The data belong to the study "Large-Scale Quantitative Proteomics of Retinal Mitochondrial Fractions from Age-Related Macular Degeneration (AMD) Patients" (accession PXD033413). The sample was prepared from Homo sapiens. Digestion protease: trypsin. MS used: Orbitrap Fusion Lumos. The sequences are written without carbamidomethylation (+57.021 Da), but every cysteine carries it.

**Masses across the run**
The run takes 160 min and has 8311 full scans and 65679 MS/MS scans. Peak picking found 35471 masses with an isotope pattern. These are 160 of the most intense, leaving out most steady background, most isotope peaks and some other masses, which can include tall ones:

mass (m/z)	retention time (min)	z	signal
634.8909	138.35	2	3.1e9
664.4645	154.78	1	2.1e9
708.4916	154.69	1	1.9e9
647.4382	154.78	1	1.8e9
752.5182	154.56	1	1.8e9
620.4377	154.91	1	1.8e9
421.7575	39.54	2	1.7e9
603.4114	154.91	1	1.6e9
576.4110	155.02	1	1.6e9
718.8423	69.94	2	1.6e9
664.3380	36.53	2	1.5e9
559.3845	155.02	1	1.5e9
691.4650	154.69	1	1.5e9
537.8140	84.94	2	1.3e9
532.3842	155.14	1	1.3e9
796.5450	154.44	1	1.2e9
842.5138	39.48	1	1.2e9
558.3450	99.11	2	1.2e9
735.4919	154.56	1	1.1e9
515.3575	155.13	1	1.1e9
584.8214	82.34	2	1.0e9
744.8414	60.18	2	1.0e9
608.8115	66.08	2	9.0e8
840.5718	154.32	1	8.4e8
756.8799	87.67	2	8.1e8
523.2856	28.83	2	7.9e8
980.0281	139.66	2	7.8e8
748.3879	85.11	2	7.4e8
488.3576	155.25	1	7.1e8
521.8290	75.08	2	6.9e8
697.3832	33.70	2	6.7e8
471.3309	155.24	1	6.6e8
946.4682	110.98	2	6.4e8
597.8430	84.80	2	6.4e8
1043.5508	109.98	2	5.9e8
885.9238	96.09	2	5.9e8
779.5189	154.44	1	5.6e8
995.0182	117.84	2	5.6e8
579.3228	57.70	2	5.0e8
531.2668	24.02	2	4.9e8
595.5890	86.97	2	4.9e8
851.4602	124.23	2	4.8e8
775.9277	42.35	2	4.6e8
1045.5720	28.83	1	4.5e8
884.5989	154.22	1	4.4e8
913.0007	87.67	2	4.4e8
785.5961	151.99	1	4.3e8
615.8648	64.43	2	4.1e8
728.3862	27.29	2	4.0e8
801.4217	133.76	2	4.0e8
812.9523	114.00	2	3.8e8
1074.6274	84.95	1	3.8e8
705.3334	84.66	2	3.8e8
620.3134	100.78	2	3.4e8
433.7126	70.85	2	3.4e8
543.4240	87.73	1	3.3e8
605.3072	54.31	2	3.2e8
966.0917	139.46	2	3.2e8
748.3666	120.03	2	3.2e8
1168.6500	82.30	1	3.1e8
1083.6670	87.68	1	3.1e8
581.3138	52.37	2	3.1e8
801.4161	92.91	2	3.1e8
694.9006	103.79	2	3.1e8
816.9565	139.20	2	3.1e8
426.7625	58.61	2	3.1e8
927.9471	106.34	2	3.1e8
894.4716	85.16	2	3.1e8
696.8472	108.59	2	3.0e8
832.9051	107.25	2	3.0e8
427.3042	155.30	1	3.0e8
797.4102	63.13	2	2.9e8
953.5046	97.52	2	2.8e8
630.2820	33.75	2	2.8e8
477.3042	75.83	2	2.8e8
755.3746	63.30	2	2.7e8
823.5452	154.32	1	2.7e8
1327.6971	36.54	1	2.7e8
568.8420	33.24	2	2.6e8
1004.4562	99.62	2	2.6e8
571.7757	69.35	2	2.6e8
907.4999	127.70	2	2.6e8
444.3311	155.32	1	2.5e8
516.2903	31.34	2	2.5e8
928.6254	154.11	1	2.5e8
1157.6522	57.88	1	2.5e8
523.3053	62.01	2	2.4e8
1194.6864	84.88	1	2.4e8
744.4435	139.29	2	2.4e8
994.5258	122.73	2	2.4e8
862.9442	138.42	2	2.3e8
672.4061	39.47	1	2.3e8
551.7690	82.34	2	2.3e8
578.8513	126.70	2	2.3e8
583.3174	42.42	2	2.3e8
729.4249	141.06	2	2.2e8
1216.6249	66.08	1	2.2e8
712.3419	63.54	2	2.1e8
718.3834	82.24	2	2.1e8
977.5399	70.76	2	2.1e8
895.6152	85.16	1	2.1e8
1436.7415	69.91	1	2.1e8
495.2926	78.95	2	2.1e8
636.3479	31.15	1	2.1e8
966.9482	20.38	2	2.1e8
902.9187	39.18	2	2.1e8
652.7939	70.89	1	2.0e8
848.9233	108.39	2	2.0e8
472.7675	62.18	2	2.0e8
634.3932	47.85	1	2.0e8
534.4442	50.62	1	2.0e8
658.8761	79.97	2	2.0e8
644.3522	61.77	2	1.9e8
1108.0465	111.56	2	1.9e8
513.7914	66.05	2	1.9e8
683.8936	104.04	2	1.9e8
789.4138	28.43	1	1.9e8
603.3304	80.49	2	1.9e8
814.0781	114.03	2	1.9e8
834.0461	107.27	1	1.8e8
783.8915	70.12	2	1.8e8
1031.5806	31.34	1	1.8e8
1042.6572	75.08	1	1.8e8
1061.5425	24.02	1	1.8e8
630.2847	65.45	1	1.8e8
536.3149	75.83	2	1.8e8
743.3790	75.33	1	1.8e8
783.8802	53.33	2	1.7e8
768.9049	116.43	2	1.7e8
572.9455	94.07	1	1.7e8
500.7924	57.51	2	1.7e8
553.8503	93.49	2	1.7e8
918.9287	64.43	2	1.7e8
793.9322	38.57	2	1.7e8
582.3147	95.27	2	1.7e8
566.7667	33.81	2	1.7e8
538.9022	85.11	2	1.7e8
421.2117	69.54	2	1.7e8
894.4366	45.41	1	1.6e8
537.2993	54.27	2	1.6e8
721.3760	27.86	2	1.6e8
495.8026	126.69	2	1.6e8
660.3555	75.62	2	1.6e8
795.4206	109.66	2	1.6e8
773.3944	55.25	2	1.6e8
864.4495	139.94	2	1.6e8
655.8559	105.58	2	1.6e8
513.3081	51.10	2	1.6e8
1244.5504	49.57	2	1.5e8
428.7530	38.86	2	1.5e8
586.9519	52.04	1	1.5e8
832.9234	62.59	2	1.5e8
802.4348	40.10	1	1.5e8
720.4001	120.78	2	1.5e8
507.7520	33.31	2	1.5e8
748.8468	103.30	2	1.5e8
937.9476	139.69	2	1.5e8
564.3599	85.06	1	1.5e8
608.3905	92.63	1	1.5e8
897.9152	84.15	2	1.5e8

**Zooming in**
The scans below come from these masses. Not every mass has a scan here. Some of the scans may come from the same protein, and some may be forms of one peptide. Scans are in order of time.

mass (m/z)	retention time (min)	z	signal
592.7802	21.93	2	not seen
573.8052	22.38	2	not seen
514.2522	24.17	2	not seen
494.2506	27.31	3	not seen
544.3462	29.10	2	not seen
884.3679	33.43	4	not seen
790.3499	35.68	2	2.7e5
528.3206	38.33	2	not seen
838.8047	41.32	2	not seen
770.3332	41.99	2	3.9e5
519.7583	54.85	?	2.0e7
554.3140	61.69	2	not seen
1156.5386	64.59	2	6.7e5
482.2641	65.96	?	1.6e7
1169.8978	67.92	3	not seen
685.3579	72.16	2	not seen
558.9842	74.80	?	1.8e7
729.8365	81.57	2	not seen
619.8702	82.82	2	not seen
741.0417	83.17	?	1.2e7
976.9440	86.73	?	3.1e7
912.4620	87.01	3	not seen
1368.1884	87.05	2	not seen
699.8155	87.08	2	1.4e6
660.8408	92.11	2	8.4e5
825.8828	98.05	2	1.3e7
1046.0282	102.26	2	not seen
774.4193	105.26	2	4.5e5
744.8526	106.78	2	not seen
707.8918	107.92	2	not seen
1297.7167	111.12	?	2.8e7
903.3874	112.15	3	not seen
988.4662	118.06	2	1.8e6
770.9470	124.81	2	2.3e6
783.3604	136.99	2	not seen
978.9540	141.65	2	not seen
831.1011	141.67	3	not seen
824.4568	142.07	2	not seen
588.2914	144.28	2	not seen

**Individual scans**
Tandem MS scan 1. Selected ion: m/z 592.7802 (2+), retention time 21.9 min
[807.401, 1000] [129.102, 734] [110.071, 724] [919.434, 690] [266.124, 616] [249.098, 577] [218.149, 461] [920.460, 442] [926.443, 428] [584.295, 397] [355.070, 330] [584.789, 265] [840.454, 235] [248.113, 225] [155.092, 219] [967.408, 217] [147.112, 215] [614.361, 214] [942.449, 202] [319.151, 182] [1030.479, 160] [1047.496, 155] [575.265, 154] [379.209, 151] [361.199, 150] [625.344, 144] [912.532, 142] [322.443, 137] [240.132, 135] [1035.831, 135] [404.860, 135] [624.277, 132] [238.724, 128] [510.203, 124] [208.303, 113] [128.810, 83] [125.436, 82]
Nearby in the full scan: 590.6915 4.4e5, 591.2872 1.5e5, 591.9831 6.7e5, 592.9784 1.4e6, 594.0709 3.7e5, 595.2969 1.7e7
Ranked matches: {"HQATGELDDAK": 0.99}
From: von Willebrand factor A domain-containing protein 8 (VWA8, A3KMH1)
Peak labels: y_1-H2O at 129.102; Imm-H at 110.071; y_9 at 919.434; b_2 at 266.124; b_2-NH3 at 249.098; y_2 at 218.149; b_2-H2O at 248.113; b_9 at 967.408; y_1 at 147.112; b_3-H2O at 319.151; y_10 at 1047.496; b_6 at 624.277

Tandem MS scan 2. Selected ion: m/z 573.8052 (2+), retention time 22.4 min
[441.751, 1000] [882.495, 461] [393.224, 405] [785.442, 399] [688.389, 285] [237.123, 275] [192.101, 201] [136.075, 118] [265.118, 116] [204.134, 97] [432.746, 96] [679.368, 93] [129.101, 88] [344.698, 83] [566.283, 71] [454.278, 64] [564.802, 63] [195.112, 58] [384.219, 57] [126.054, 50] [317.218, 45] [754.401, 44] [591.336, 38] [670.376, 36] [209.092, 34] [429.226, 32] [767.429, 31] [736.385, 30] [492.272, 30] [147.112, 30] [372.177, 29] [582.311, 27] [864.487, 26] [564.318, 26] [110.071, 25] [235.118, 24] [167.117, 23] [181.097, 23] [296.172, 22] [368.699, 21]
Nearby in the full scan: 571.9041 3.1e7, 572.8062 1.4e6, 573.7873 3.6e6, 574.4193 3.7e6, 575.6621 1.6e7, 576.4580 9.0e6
Ranked matches: {"YTPPPHHIGK": 0.99}
From: NADH dehydrogenase [ubiquinone] iron-sulfur protein 5 (NDUFS5, O43920)
Peak labels: y_8++ at 441.751; y_8 at 882.495; y_7++ at 393.224; y_7 at 785.442; y_6 at 688.389; a_2 at 237.123; Imm-Y at 136.075; b_2 at 265.118; y_2 at 204.134; PPPHHI internal at 679.368; y_1-H2O at 129.101; y_6++ at 344.698; PPPHH internal at 566.283; y_4 at 454.278; parent-H2O++ at 564.802; PP internal at 195.112; y_3 at 317.218; y_5 at 591.336; PPPH internal at 429.226; y_9++ at 492.272; y_1 at 147.112; PHH internal at 372.177; PPHHI internal at 582.311; Imm-H at 110.071; PH internal at 235.118; PP-CO internal at 167.117; y_5++ at 296.172

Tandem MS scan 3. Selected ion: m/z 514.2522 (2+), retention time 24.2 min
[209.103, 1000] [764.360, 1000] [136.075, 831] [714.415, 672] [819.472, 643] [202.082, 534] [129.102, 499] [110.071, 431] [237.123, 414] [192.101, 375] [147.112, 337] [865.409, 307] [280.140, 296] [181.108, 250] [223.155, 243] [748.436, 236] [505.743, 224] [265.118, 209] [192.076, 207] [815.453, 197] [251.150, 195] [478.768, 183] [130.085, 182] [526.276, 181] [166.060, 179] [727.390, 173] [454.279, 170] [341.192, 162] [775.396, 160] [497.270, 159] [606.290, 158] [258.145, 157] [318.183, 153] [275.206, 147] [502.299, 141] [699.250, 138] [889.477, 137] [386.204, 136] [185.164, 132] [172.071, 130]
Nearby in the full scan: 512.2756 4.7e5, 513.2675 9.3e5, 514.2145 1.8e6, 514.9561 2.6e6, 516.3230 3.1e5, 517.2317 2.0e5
Ranked matches: {"GNECLLGHK": 0.90}
From: Sortilin-related receptor (SORL1, Q92673)
Peak labels: y_1-H2O at 129.102; Imm-H at 110.071; y_1 at 147.112; parent-NH3++ at 505.743; y_1-NH3 at 130.085; y_6 at 727.390; y_4 at 454.279; y_3 at 341.192; b_2 at 172.071

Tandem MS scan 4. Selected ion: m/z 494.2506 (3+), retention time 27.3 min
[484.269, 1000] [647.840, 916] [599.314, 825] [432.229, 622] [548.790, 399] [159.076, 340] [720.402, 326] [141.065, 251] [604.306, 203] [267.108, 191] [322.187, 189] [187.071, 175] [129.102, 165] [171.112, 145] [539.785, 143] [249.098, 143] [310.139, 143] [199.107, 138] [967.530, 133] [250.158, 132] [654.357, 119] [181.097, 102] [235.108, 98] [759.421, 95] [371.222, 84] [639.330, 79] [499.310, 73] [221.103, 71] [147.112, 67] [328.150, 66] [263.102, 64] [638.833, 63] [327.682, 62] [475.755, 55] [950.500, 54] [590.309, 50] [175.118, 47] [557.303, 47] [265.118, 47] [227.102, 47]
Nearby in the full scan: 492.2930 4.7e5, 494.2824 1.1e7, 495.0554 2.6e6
Ranked matches: {"GEPTEPEIEARPR": 0.99}
From: Monocarboxylate transporter 3 (SLC16A8, O95907)
Peak labels: y_8++ at 484.269; y_11++ at 647.840; y_10++ at 599.314; y_11+++ at 432.229; y_9++ at 548.790; a_2 at 159.076; b_2 at 187.071; PT-CO internal at 171.112; y_9-H2O++ at 539.785; EPT-H2O internal at 310.139; PT internal at 199.107; y_8 at 967.530; y_4++ at 250.158; PT-H2O internal at 181.097; y_6++ at 371.222; y_11-NH3++ at 639.330; y_4 at 499.310; EPT internal at 328.150; y_11-H2O++ at 638.833; y_8-NH3++ at 475.755; y_8-NH3 at 950.500; y_10-H2O++ at 590.309; y_1 at 175.118; EP internal at 227.102

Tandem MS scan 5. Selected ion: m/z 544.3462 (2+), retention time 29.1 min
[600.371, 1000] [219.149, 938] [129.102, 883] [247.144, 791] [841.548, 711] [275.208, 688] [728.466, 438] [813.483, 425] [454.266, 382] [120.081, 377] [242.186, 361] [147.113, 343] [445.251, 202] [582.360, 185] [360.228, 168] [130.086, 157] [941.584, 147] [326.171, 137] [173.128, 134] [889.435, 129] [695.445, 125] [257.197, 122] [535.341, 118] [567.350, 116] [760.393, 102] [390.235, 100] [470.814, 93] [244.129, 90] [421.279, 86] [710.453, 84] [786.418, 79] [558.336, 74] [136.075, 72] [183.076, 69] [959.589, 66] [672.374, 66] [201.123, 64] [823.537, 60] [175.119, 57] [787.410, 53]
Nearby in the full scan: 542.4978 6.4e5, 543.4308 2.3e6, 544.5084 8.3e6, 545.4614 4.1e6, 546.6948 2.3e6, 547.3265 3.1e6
Ranked matches: {"FVIKPIDKK": 0.99}
From: Ezrin (EZR, P15311) (or a close relative)
Peak labels: y_5 at 600.371; a_2 at 219.149; y_1-H2O at 129.102; b_2 at 247.144; y_7 at 841.548; y_2 at 275.208; y_6 at 728.466; b_7 at 813.483; KPID internal at 454.266; Imm-F at 120.081; IK internal at 242.186; y_1 at 147.113; y_5-H2O at 582.360; b_3 at 360.228; y_1-NH3 at 130.086; b_8 at 941.584; PID internal at 326.171; y_2-H2O at 257.197; parent-H2O++ at 535.341; y_3 at 390.235; y_8++ at 470.814; DK internal at 244.129; y_7++ at 421.279; y_6-H2O at 710.453; y_7-H2O at 823.537

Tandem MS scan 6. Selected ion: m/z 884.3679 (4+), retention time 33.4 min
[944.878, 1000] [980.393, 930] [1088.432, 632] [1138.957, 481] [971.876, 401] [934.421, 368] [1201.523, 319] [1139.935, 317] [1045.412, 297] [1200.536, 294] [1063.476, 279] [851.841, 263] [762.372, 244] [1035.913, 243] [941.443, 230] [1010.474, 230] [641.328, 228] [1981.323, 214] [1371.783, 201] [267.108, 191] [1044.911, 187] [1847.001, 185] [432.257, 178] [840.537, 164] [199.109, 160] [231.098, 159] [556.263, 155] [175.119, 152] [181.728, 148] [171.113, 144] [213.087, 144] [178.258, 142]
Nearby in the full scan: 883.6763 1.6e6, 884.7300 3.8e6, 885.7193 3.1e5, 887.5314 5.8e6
Ranked matches: {"TPTPLMANDSTETSEAGEEEEDHEGDSENKER": 0.90}
From: Synaptic vesicle membrane protein VAT-1 homolog-like (VAT1L, Q9HCJ6)
Peak labels: y_16++ at 944.878; y_17++ at 980.393; y_19++ at 1088.432; y_20++ at 1138.957; y_17-NH3++ at 971.876; y_8 at 934.421; y_18++ isotope at 1045.412; y_10 at 1200.536; y_9 at 1063.476; y_14++ at 851.841; y_6 at 762.372; y_18-H2O++ at 1035.913; b_9 at 941.443; b_10-H2O at 1010.474; b_6 at 641.328; HE internal at 267.108; y_18++ at 1044.911; y_3 at 432.257; b_2 at 199.109; TE internal at 231.098; y_1 at 175.119; a_2 at 171.113; TE-H2O internal at 213.087

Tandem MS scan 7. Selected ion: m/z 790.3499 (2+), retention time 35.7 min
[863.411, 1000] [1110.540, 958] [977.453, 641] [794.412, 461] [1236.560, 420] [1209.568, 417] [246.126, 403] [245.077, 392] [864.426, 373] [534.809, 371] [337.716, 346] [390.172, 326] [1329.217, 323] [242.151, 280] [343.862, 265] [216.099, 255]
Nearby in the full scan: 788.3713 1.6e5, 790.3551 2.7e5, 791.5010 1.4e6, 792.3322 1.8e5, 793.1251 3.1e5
Ranked matches: {"DEVCVNPYHYQR": 0.90}
From: Mothers against decapentaplegic homolog 2 (SMAD2, Q15796) (or a close relative)
Peak labels: y_6 at 863.411; y_7 at 977.453; y_9 at 1236.560; b_2 at 245.077

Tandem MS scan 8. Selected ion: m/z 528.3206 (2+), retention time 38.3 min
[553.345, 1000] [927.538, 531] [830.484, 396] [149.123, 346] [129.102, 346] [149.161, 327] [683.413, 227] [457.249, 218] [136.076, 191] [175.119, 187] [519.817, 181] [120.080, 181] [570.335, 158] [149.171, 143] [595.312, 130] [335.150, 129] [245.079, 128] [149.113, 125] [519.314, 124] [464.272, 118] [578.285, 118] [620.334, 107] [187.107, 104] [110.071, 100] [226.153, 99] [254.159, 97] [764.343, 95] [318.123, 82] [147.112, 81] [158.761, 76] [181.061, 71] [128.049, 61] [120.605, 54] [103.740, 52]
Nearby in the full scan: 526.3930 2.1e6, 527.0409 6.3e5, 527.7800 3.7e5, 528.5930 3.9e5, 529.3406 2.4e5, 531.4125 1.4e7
Ranked matches: {"KPFLLGPQR": 0.99}
From: Rab11 family-interacting protein 2 (RAB11FIP2, Q7L804)
Peak labels: y_8 at 927.538; y_7 at 830.484; y_6 at 683.413; y_4 at 457.249; y_1 at 175.119; Imm-F at 120.080; y_5 at 570.335; parent-H2O++ at 519.314; y_8++ at 464.272; b_2 at 226.153

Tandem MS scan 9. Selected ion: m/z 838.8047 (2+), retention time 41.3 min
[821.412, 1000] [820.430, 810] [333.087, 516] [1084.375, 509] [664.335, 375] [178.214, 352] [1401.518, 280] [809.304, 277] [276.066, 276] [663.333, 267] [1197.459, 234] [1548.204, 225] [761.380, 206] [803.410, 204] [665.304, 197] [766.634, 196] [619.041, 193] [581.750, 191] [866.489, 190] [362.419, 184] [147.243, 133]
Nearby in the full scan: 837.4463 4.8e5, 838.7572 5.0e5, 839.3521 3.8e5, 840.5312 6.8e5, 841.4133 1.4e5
Ranked matches: {"CDGFLDCSDESDEK": 0.90}
From: Sortilin-related receptor (SORL1, Q92673)
Peak labels: b_3 at 333.087; y_9 at 1084.375; b_2 at 276.066; y_10 at 1197.459

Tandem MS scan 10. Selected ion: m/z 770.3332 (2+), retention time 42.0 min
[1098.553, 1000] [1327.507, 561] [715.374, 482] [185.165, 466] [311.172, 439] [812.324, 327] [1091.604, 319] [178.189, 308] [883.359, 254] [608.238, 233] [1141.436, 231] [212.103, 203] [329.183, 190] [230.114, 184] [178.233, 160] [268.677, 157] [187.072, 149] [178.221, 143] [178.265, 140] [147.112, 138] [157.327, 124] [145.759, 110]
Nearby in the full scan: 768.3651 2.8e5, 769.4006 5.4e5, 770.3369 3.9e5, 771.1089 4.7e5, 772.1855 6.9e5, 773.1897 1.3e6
Ranked matches: {"LVGEEEAGFGECDK": 0.90}
From: Endonuclease domain-containing 1 protein (ENDOD1, O94919)
Peak labels: y_12 at 1327.507; a_2 at 185.165; y_7 at 812.324; y_8 at 883.359; y_5 at 608.238; y_10 at 1141.436; y_1 at 147.112
Likely interfering peptide: GATVLPANTPGNVGSGK, charge 2, m/z 770.41; its peaks: b_3 at 230.114; b_4 at 329.183; y_8 at 715.374; y_12 at 1098.553

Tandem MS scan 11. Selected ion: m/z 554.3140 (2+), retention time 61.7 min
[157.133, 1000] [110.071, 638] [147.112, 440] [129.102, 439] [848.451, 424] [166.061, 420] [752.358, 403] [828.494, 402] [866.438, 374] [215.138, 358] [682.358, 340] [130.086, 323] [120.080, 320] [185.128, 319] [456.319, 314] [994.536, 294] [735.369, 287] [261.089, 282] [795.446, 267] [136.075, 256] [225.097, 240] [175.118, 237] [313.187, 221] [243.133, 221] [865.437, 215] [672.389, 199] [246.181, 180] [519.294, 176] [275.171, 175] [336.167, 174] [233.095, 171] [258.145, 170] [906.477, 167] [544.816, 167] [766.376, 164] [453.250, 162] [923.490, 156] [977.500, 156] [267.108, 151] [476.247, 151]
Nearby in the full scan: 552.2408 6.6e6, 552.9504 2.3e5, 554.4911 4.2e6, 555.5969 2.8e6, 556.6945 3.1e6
Ranked matches: {"IAQLYMIQK": 0.99}
From: Membrane-associated phosphatidylinositol transfer protein 2 (PITPNM2, Q9BZ72)
Peak labels: a_2 at 157.133; y_1 at 147.112; y_1-H2O at 129.102; y_5 at 682.358; y_1-NH3 at 130.086; b_2 at 185.128; y_8 at 994.536; y_6 at 795.446; Imm-Y at 136.075; b_3 at 313.187; y_4 at 519.294; y_2 at 275.171; y_2-NH3 at 258.145; y_7-NH3 at 906.477; AQLY internal at 476.247

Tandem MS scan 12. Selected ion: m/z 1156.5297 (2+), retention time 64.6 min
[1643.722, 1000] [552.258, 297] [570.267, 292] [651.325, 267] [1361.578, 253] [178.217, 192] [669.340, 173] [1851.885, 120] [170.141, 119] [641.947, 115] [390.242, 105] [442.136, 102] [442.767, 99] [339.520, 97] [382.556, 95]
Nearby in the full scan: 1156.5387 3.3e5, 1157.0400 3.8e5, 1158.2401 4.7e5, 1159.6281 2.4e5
Ranked matches: not identified

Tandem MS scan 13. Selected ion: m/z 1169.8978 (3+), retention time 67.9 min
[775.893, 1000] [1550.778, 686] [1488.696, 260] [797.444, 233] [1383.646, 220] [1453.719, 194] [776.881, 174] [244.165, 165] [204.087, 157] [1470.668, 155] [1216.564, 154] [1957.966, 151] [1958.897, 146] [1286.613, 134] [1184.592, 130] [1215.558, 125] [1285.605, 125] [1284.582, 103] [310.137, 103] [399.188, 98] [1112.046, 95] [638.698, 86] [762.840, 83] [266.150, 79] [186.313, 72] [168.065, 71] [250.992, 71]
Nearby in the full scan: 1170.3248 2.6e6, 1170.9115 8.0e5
Ranked matches: {"TSSVVEEHFQASVSPTEAAPPATGDQSPGLGTQPK": 0.60, "anything else": 0.40}
From: Zinc finger ZZ-type and EF-hand domain-containing protein 1 (ZZEF1, O43149), if the peptide is right
Peak labels: y_16++ at 775.893; y_16 at 1550.778; b_14 at 1488.696; y_8 at 797.444; b_13-H2O at 1383.646; y_15 at 1453.719; y_2 at 244.165; b_14-H2O at 1470.668; b_11 isotope at 1216.564; y_12 at 1184.592; b_11 at 1215.558; b_12-H2O at 1284.582; PTEA internal at 399.188; b_22++ at 1112.046; APP internal at 266.150

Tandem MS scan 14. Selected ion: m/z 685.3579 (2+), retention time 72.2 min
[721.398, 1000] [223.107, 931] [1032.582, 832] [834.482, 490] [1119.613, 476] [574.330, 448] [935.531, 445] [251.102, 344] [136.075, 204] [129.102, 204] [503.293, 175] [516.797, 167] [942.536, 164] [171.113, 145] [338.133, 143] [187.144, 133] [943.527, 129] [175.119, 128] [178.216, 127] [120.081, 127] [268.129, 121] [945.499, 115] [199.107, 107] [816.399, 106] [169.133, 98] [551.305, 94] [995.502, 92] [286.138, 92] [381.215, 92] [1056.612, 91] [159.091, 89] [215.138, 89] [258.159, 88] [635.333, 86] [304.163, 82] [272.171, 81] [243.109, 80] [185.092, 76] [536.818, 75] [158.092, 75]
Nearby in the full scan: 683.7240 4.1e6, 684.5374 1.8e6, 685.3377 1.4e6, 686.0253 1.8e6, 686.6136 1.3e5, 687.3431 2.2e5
Ranked matches: {"SYSPTLFAQTVR": 0.99}
From: Ubiquitin conjugation factor E4 A (UBE4A, Q14139)
Peak labels: y_6 at 721.398; a_2 at 223.107; y_9 at 1032.582; y_7 at 834.482; y_10 at 1119.613; y_5 at 574.330; y_8 at 935.531; b_2 at 251.102; Imm-Y at 136.075; y_4 at 503.293; y_9++ at 516.797; PT-CO internal at 171.113; b_3 at 338.133; TL-CO internal at 187.144; y_1 at 175.119; Imm-F at 120.081; SPT-H2O internal at 268.129; PT internal at 199.107; y_10-H2O++ at 551.305; SPT internal at 286.138; TL internal at 215.138; SP internal at 185.092; y_1-NH3 at 158.092

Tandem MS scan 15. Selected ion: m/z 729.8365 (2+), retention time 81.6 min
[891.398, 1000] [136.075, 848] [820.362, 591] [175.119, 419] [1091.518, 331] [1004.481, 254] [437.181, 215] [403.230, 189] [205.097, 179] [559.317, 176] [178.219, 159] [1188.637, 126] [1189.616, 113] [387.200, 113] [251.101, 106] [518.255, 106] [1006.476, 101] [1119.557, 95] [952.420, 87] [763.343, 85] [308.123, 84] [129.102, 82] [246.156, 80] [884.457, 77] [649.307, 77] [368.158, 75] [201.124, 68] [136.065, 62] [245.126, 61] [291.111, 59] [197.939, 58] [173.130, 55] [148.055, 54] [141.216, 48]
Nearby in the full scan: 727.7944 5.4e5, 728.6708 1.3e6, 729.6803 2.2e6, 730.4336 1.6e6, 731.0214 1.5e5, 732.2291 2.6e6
Ranked matches: {"FGYSIAGNMDLDR": 0.99}
From: Integrin alpha-6 (ITGA6, P23229)
Peak labels: y_8 at 891.398; Imm-Y at 136.075; y_7 at 820.362; y_1 at 175.119; y_10 at 1091.518; y_9 at 1004.481; b_4-H2O at 437.181; y_3 at 403.230; b_2 at 205.097; YS internal at 251.101; y_4 at 518.255; y_6 at 763.343; GYS internal at 308.123; b_3 at 368.158; SI internal at 201.124; SI-CO internal at 173.130

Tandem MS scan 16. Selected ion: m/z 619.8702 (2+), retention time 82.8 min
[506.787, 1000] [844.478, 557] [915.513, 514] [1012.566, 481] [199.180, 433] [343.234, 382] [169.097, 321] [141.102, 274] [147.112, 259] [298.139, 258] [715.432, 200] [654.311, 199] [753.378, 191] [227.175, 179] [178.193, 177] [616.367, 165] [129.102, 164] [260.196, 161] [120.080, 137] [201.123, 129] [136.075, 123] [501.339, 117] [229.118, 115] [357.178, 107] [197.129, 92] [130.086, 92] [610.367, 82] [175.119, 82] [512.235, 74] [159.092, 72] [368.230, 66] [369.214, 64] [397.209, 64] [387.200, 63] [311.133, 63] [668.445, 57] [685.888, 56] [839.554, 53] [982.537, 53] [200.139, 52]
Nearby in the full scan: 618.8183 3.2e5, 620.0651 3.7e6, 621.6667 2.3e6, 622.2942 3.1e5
Ranked matches: {"LLPAEVDAAVIK": 0.99}
From: Zinc finger ZZ-type and EF-hand domain-containing protein 1 (ZZEF1, O43149)
Peak labels: y_10++ at 506.787; y_8 at 844.478; y_9 at 915.513; y_10 at 1012.566; a_2 at 199.180; PA internal at 169.097; PA-CO internal at 141.102; y_1 at 147.112; PAE internal at 298.139; y_7 at 715.432; b_2 at 227.175; y_6 at 616.367; y_1-H2O at 129.102; y_2 at 260.196; EV-CO internal at 201.123; y_5 at 501.339; EV internal at 229.118; VDAA internal at 357.178; y_1-NH3 at 130.086; PAEVD internal at 512.235; PAEV internal at 397.209

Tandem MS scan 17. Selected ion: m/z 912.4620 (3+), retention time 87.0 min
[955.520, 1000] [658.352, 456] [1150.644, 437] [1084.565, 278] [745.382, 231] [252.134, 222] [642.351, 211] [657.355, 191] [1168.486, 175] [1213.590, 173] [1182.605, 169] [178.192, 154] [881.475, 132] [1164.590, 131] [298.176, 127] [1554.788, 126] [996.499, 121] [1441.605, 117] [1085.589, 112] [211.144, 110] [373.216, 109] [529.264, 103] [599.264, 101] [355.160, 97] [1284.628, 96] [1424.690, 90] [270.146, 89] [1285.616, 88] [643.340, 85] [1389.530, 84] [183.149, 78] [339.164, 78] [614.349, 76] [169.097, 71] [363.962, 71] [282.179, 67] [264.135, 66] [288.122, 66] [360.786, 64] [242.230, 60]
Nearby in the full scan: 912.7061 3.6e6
Ranked matches: {"LPSSSGLPAADVSPATAEEPLSPSTPTR": 0.99}
From: Zinc finger ZZ-type and EF-hand domain-containing protein 1 (ZZEF1, O43149)
Peak labels: y_9 at 955.520; y_6 at 658.352; y_10 at 1084.565; y_7 at 745.382; PAT-H2O internal at 252.134; b_7 at 642.351; y_11 at 1213.590; b_13 at 1182.605; b_10 at 881.475; b_13-H2O at 1164.590; b_3 at 298.176; b_11 at 996.499; b_2 at 211.144; y_3 at 373.216; b_6 at 529.264; PATAEE internal at 599.264; PAAD internal at 355.160; y_12 at 1284.628; PAT internal at 270.146; a_2 at 183.149; a_7 at 614.349; PA internal at 169.097; LPA internal at 282.179

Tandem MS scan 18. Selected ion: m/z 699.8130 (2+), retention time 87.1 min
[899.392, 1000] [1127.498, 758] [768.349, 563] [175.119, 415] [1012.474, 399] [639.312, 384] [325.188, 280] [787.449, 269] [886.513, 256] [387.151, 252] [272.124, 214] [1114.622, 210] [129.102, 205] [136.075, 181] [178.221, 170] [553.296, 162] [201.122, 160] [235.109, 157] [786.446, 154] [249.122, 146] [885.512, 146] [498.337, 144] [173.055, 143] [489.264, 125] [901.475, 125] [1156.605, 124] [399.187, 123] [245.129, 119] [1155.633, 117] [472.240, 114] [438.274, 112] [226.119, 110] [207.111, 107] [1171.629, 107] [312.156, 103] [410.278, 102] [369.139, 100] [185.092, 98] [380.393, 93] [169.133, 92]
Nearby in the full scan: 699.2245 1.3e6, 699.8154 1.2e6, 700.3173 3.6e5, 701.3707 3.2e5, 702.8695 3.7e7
Ranked matches: {"DGVDLMESYVDR": 0.99}
From: GATOR2 complex protein MIOS (MIOS, Q9NXC5)
Peak labels: y_7 at 899.392; y_9 at 1127.498; y_6 at 768.349; y_1 at 175.119; y_8 at 1012.474; y_5 at 639.312; b_4 at 387.151; b_3 at 272.124; Imm-Y at 136.075; b_2 at 173.055; b_4-H2O at 369.139

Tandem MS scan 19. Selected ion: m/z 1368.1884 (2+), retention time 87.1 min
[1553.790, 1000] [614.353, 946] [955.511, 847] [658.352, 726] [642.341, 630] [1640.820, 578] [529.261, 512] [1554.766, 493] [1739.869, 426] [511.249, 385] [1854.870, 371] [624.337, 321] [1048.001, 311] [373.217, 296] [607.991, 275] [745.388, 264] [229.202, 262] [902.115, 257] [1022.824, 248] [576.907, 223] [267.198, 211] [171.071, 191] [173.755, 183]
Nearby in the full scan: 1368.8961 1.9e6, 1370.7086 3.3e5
Same neutral mass as scan 17, at another charge and at about the same time. Shared peaks include scan 17's b_6, b_7, y_3, y_6, y_7 and y_9.
Ranked matches: {"LPSSSGLPAADVSPATAEEPLSPSTPTR": 0.90}
From: Zinc finger ZZ-type and EF-hand domain-containing protein 1 (ZZEF1, O43149)
Peak labels: y_15 at 1553.790; a_7 at 614.353; y_9 at 955.511; y_6 at 658.352; b_7 at 642.341; y_16 at 1640.820; b_6 at 529.261; y_17 at 1739.869; b_6-H2O at 511.249; b_7-H2O at 624.337; y_3 at 373.217; y_7 at 745.388

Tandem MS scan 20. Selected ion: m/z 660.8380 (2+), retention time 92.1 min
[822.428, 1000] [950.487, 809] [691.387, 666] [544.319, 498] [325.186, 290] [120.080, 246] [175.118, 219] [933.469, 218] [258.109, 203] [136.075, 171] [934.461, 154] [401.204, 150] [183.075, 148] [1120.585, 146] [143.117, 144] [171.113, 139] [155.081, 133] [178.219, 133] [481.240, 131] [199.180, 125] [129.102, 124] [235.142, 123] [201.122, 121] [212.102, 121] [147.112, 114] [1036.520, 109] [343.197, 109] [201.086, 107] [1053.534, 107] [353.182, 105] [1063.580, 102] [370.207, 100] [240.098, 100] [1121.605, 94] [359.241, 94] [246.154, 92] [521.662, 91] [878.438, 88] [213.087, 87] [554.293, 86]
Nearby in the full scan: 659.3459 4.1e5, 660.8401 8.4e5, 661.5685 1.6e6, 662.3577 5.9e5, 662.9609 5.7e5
Ranked matches: {"EAGLQMFGQLAR": 0.99}
From: Ubiquitin conjugation factor E4 A (UBE4A, Q14139)
Peak labels: y_7 at 822.428; y_8 at 950.487; y_6 at 691.387; y_5 at 544.319; Imm-F at 120.080; y_1 at 175.118; y_8-NH3 at 933.469; b_3 at 258.109; b_2-H2O at 183.075; y_10 at 1120.585; GL-CO internal at 143.117; GL internal at 171.113; b_5-H2O at 481.240; b_2 at 201.086; b_4-H2O at 353.182; y_9 at 1063.580; AGLQ internal at 370.207; b_3-H2O at 240.098; y_3 at 359.241; y_2 at 246.154

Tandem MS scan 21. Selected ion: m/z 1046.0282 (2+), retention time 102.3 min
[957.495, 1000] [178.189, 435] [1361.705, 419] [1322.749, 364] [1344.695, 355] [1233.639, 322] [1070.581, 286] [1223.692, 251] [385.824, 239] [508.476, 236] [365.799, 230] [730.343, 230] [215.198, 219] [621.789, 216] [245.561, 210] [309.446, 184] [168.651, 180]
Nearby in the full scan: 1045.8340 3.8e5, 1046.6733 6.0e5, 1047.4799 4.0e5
Ranked matches: {"VAASCGAIQYIPTELDQVR": 0.60, "anything else": 0.40}
From: Eukaryotic translation initiation factor 3 subunit M (EIF3M, Q7L2H7), if the peptide is right
Peak labels: y_8 at 957.495; y_11 at 1361.705; y_10 at 1233.639; y_9 at 1070.581; b_8 at 730.343

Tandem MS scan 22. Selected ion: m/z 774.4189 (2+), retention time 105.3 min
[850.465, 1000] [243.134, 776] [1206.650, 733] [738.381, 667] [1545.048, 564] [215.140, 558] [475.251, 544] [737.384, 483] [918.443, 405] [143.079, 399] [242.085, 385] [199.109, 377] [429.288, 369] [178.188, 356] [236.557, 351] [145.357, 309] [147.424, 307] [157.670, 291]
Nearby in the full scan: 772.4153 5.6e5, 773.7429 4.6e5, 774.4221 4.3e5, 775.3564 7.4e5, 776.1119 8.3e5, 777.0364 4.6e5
Ranked matches: {"ELVNEIIYVAQEK": 0.90}
From: Very large A-kinase anchor protein (CRYBG3, Q68DQ2)
Peak labels: y_7 at 850.465; b_2 at 243.134; y_10 at 1206.650; a_2 at 215.140; y_4 at 475.251; y_6 at 737.384

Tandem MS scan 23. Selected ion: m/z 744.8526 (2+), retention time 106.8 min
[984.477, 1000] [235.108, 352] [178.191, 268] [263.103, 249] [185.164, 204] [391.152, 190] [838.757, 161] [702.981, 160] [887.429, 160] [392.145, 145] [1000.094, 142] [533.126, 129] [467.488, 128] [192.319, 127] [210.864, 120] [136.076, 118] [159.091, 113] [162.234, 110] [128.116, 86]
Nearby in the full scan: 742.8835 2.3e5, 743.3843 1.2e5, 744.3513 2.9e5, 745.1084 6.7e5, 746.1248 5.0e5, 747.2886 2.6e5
Ranked matches: {"DFELPGDTLYYR": 0.90}
From: Zinc finger ZZ-type and EF-hand domain-containing protein 1 (ZZEF1, O43149)
Peak labels: y_8 at 984.477; a_2 at 235.108; b_2 at 263.103; y_7 at 887.429; b_3 at 392.145; Imm-Y at 136.076

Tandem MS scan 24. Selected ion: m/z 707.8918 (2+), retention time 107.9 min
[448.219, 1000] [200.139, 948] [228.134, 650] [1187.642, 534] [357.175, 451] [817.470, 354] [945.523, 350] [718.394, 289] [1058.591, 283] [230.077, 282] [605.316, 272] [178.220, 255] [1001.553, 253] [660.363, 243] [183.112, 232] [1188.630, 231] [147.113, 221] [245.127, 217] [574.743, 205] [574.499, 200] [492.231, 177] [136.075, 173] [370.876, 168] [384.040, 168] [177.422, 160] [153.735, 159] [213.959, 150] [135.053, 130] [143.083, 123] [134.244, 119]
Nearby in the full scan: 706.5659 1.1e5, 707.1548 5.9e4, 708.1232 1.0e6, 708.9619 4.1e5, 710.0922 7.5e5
Ranked matches: {"NLELQVLLESEK": 0.99}
From: A-kinase anchor protein 9 (AKAP9, Q99996)
Peak labels: a_2 at 200.139; b_2 at 228.134; y_10 at 1187.642; b_3 at 357.175; y_7 at 817.470; y_8 at 945.523; y_6 at 718.394; y_9 at 1058.591; y_5 at 605.316; y_1 at 147.113; y_4 at 492.231

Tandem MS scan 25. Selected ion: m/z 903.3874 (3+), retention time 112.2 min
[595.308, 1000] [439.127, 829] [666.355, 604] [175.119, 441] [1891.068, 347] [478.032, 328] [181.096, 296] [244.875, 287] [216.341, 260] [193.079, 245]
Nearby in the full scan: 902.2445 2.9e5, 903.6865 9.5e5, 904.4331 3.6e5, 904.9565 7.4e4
Ranked matches: {"YCDLLNVDISCDGCDEIAPWHR": 0.60, "anything else": 0.40}
From: Zinc finger ZZ-type and EF-hand domain-containing protein 1 (ZZEF1, O43149), if the peptide is right
Peak labels: y_4 at 595.308; b_3 at 439.127; y_5 at 666.355; y_1 at 175.119

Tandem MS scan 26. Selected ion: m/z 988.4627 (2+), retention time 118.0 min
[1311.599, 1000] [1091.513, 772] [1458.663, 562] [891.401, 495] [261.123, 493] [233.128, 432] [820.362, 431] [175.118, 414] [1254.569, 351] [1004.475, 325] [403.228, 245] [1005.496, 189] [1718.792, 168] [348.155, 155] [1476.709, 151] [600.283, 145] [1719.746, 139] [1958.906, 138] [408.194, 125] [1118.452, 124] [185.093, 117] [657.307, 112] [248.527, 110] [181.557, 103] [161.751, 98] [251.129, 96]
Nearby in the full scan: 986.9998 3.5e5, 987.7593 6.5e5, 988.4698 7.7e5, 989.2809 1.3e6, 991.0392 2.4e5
Against scan 15, this peptide measures about 517.25 Da heavier. Shared peaks include scan 15's y_1, y_3, y_7, y_8, y_9 and y_10.
Ranked matches: {"GISPYFGYSIAGNMDLDR": 0.99}
From: Integrin alpha-6 (ITGA6, P23229)
Peak labels: y_12 at 1311.599; y_10 at 1091.513; b_14 at 1458.663; y_8 at 891.401; PY internal at 261.123; PY-CO internal at 233.128; y_7 at 820.362; y_1 at 175.118; y_11 at 1254.569; y_9 at 1004.475; y_3 at 403.228; y_15 at 1718.792; SPY internal at 348.155; SP internal at 185.093

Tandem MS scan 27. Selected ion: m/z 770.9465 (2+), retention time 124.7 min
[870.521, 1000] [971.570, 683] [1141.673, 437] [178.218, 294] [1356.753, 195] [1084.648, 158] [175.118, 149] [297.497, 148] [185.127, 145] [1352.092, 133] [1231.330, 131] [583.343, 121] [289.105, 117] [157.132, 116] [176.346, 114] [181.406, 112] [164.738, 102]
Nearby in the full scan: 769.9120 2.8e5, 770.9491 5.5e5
Ranked matches: {"IAGGTGITPMLQLIR": 0.90}
From: NADH-cytochrome b5 reductase 1 (CYB5R1, Q9UHQ9) (or a close relative)
Peak labels: y_7 at 870.521; y_8 at 971.570; y_10 at 1141.673; y_13 at 1356.753; y_9 at 1084.648; y_1 at 175.118; b_2 at 185.127; a_2 at 157.132

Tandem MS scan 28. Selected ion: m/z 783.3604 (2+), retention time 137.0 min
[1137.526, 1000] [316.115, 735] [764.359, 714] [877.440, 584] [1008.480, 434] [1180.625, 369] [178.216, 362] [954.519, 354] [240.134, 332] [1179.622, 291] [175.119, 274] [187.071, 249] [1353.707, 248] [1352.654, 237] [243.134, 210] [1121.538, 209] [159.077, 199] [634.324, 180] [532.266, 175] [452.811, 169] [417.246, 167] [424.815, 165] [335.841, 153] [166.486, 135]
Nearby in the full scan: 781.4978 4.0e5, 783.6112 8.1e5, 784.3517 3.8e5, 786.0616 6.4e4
Ranked matches: {"ADEIEMIMTDLER": 0.99}
From: Protein CASP (CUX1, Q13948)
Peak labels: y_9 at 1137.526; b_3 at 316.115; y_6 at 764.359; y_7 at 877.440; y_8 at 1008.480; y_1 at 175.119; b_2 at 187.071; EI internal at 243.134; a_2 at 159.077; y_4 at 532.266; y_3 at 417.246

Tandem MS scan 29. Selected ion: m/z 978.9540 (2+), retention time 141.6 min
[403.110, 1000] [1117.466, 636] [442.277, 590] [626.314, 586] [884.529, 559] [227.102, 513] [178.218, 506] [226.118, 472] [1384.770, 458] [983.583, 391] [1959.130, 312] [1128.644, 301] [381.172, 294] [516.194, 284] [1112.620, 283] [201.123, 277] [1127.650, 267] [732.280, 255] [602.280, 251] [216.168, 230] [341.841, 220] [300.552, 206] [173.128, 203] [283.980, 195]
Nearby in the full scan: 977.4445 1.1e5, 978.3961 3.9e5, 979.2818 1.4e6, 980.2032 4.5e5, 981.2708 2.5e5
Ranked matches: {"CMQ(-nh3)LDTTGNLVPAETVQP": 0.40, "anything else": 0.60}
From: GATOR2 complex protein MIOS (MIOS, Q9NXC5), if the peptide is right
Peak labels: b_3 at 403.110; b_10 at 1117.466; y_6-H2O at 626.314; y_2-NH3 at 227.102; y_2-H2O at 226.118; b_4 at 516.194; b_6 at 732.280

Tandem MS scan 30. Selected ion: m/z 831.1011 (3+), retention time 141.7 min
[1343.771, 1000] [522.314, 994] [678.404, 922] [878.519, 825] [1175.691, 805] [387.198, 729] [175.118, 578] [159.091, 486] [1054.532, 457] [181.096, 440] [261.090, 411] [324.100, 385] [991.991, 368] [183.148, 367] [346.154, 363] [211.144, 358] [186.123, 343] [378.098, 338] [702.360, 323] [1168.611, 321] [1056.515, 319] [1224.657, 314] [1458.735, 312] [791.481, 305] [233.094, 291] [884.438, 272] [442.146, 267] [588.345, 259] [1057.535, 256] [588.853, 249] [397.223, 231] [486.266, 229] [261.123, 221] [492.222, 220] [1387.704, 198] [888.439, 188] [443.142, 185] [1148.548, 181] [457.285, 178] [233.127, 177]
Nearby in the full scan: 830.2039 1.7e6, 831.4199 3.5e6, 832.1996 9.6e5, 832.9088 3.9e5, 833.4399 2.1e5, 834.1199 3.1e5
Ranked matches: {"MEPLWTGFWPAPSLSLGVPLHR": 0.90}
From: RUS family member 1 (RUSF1, Q96GQ5)
Peak labels: y_13 at 1343.771; y_4 at 522.314; y_6 at 678.404; y_8 at 878.519; y_11 at 1175.691; y_1 at 175.118; Imm-W at 159.091; b_2 at 261.090; PL-CO internal at 183.148; PL internal at 211.144; PLWTGF internal at 702.360; y_7 at 791.481; a_2 at 233.094; y_11++ at 588.345; PLW internal at 397.223; WTGF internal at 492.222
Likely interfering peptide: YCGKPYTYAYGLGLNHFVPDR, charge 3, m/z 831.06; its peaks: b_2 at 324.100; y_3 at 387.198; y_4 at 486.266; y_7 at 884.438; y_12 at 1387.704; y_13 at 1458.735

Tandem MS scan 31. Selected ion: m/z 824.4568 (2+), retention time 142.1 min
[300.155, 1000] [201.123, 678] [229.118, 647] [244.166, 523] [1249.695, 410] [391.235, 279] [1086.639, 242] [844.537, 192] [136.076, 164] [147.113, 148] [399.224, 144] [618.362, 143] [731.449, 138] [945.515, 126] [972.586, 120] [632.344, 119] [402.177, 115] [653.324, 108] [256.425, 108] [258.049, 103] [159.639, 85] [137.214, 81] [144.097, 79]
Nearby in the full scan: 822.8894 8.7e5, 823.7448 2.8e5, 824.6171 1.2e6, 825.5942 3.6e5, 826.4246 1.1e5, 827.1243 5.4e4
Ranked matches: {"DLAVYNQLLNIFPK": 0.99}
From: Evolutionarily conserved signaling intermediate in Toll pathway, mitochondrial (ECSIT, Q9BQ95)
Peak labels: b_3 at 300.155; a_2 at 201.123; b_2 at 229.118; y_2 at 244.166; y_10 at 1249.695; y_3 at 391.235; y_9 at 1086.639; y_7 at 844.537; Imm-Y at 136.076; y_1 at 147.113; b_4 at 399.224; y_5 at 618.362; y_6 at 731.449; y_8 at 972.586

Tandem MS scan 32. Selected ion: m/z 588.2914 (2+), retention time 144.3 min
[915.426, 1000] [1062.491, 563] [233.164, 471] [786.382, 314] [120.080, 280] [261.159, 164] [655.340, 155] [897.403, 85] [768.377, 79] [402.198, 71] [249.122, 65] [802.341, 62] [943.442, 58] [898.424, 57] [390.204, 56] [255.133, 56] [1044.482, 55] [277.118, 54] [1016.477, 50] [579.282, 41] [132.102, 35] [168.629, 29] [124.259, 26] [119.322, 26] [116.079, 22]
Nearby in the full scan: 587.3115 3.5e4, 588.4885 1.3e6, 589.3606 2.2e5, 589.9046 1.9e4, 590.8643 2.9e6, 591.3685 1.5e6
Ranked matches: {"LFEMQPVSD(-h2o)K": 0.30, "LFEMQPVS(-h2o)DK": 0.05, "anything else": 0.65}
From: Rhodopsin kinase GRK7 (GRK7, Q8WTQ7), if the peptide is right
Peak labels for the leading candidate: y_8 at 915.426; y_9 at 1062.491; a_2 at 233.164; y_7 at 786.382; Imm-F at 120.080; b_2 at 261.159; y_6 at 655.340; y_7-H2O at 768.377; FE-CO internal at 249.122; b_3 at 390.204; y_9-H2O at 1044.482; FE internal at 277.118; parent-H2O++ at 579.282

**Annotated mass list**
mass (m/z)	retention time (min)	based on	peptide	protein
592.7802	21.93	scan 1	HQATGELDDAK	VWA8
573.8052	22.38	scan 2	YTPPPHHIGK	NDUFS5
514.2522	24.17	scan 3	GNECLLGHK	SORL1
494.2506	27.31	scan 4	GEPTEPEIEARPR	SLC16A8
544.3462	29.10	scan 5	FVIKPIDKK	EZR (or a close relative)
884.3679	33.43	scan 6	TPTPLMANDSTETSEAGEEEEDHEGDSENKER	VAT1L
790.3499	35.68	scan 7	DEVCVNPYHYQR	SMAD2 (or a close relative)
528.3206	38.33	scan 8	KPFLLGPQR	RAB11FIP2
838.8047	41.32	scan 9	CDGFLDCSDESDEK	SORL1
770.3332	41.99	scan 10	LVGEEEAGFGECDK	ENDOD1
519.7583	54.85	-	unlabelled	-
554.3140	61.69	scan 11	IAQLYMIQK	PITPNM2
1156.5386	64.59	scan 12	unlabelled	-
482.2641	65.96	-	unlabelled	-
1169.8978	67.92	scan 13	TSSVVEEHFQASVSPTEAAPPATGDQSPGLGTQPK (uncertain)	ZZEF1, if the peptide is right
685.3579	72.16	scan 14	SYSPTLFAQTVR	UBE4A
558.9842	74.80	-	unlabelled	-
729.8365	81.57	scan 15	FGYSIAGNMDLDR	ITGA6
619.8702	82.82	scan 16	LLPAEVDAAVIK	ZZEF1
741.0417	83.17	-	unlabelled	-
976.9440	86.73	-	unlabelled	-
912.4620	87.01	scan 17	LPSSSGLPAADVSPATAEEPLSPSTPTR	ZZEF1
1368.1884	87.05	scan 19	LPSSSGLPAADVSPATAEEPLSPSTPTR	ZZEF1
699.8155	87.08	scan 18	DGVDLMESYVDR	MIOS
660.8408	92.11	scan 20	EAGLQMFGQLAR	UBE4A
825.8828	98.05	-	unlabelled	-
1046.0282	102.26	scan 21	VAASCGAIQYIPTELDQVR (uncertain)	EIF3M, if the peptide is right
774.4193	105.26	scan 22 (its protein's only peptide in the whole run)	ELVNEIIYVAQEK	CRYBG3 (rests on one peptide)
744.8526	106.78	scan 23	DFELPGDTLYYR	ZZEF1
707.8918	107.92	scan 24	NLELQVLLESEK	AKAP9
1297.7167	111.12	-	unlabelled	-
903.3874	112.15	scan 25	YCDLLNVDISCDGCDEIAPWHR (uncertain)	ZZEF1, if the peptide is right
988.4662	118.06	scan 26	GISPYFGYSIAGNMDLDR	ITGA6
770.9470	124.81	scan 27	IAGGTGITPMLQLIR	CYB5R1 (or a close relative)
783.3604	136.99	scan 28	ADEIEMIMTDLER	CUX1
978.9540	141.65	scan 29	CMQ(-nh3)LDTTGNLVPAETVQP (only a guess)	MIOS, if the peptide is right
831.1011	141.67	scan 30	MEPLWTGFWPAPSLSLGVPLHR	RUSF1
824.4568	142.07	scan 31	DLAVYNQLLNIFPK	ECSIT
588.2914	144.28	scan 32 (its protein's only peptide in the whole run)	LFEMQPVSD(-h2o)K (only a guess)	GRK7, if the peptide is right (rests on one peptide)

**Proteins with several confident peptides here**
- Scans 3 and 9: 2 peptides of Sortilin-related receptor (SORL1, Q92673). These scans cover residues 640-648 and 1534-1547 of its 2214 residues.
- Scans 14 and 20: 2 peptides of Ubiquitin conjugation factor E4 A (UBE4A, Q14139). These scans cover residues 833-844 and 938-949 of its 1066 residues.
- Scans 15 and 26: 2 peptides of Integrin alpha-6 (ITGA6, P23229). These scans cover residues 466-483 of its 1130 residues.
- Scans 16, 17, 19 and 23: 3 peptides of Zinc finger ZZ-type and EF-hand domain-containing protein 1 (ZZEF1, O43149). These scans cover residues 1497-1524, 2147-2158 and 2767-2778 of its 2961 residues. Scans 13 and 25 may belong here too.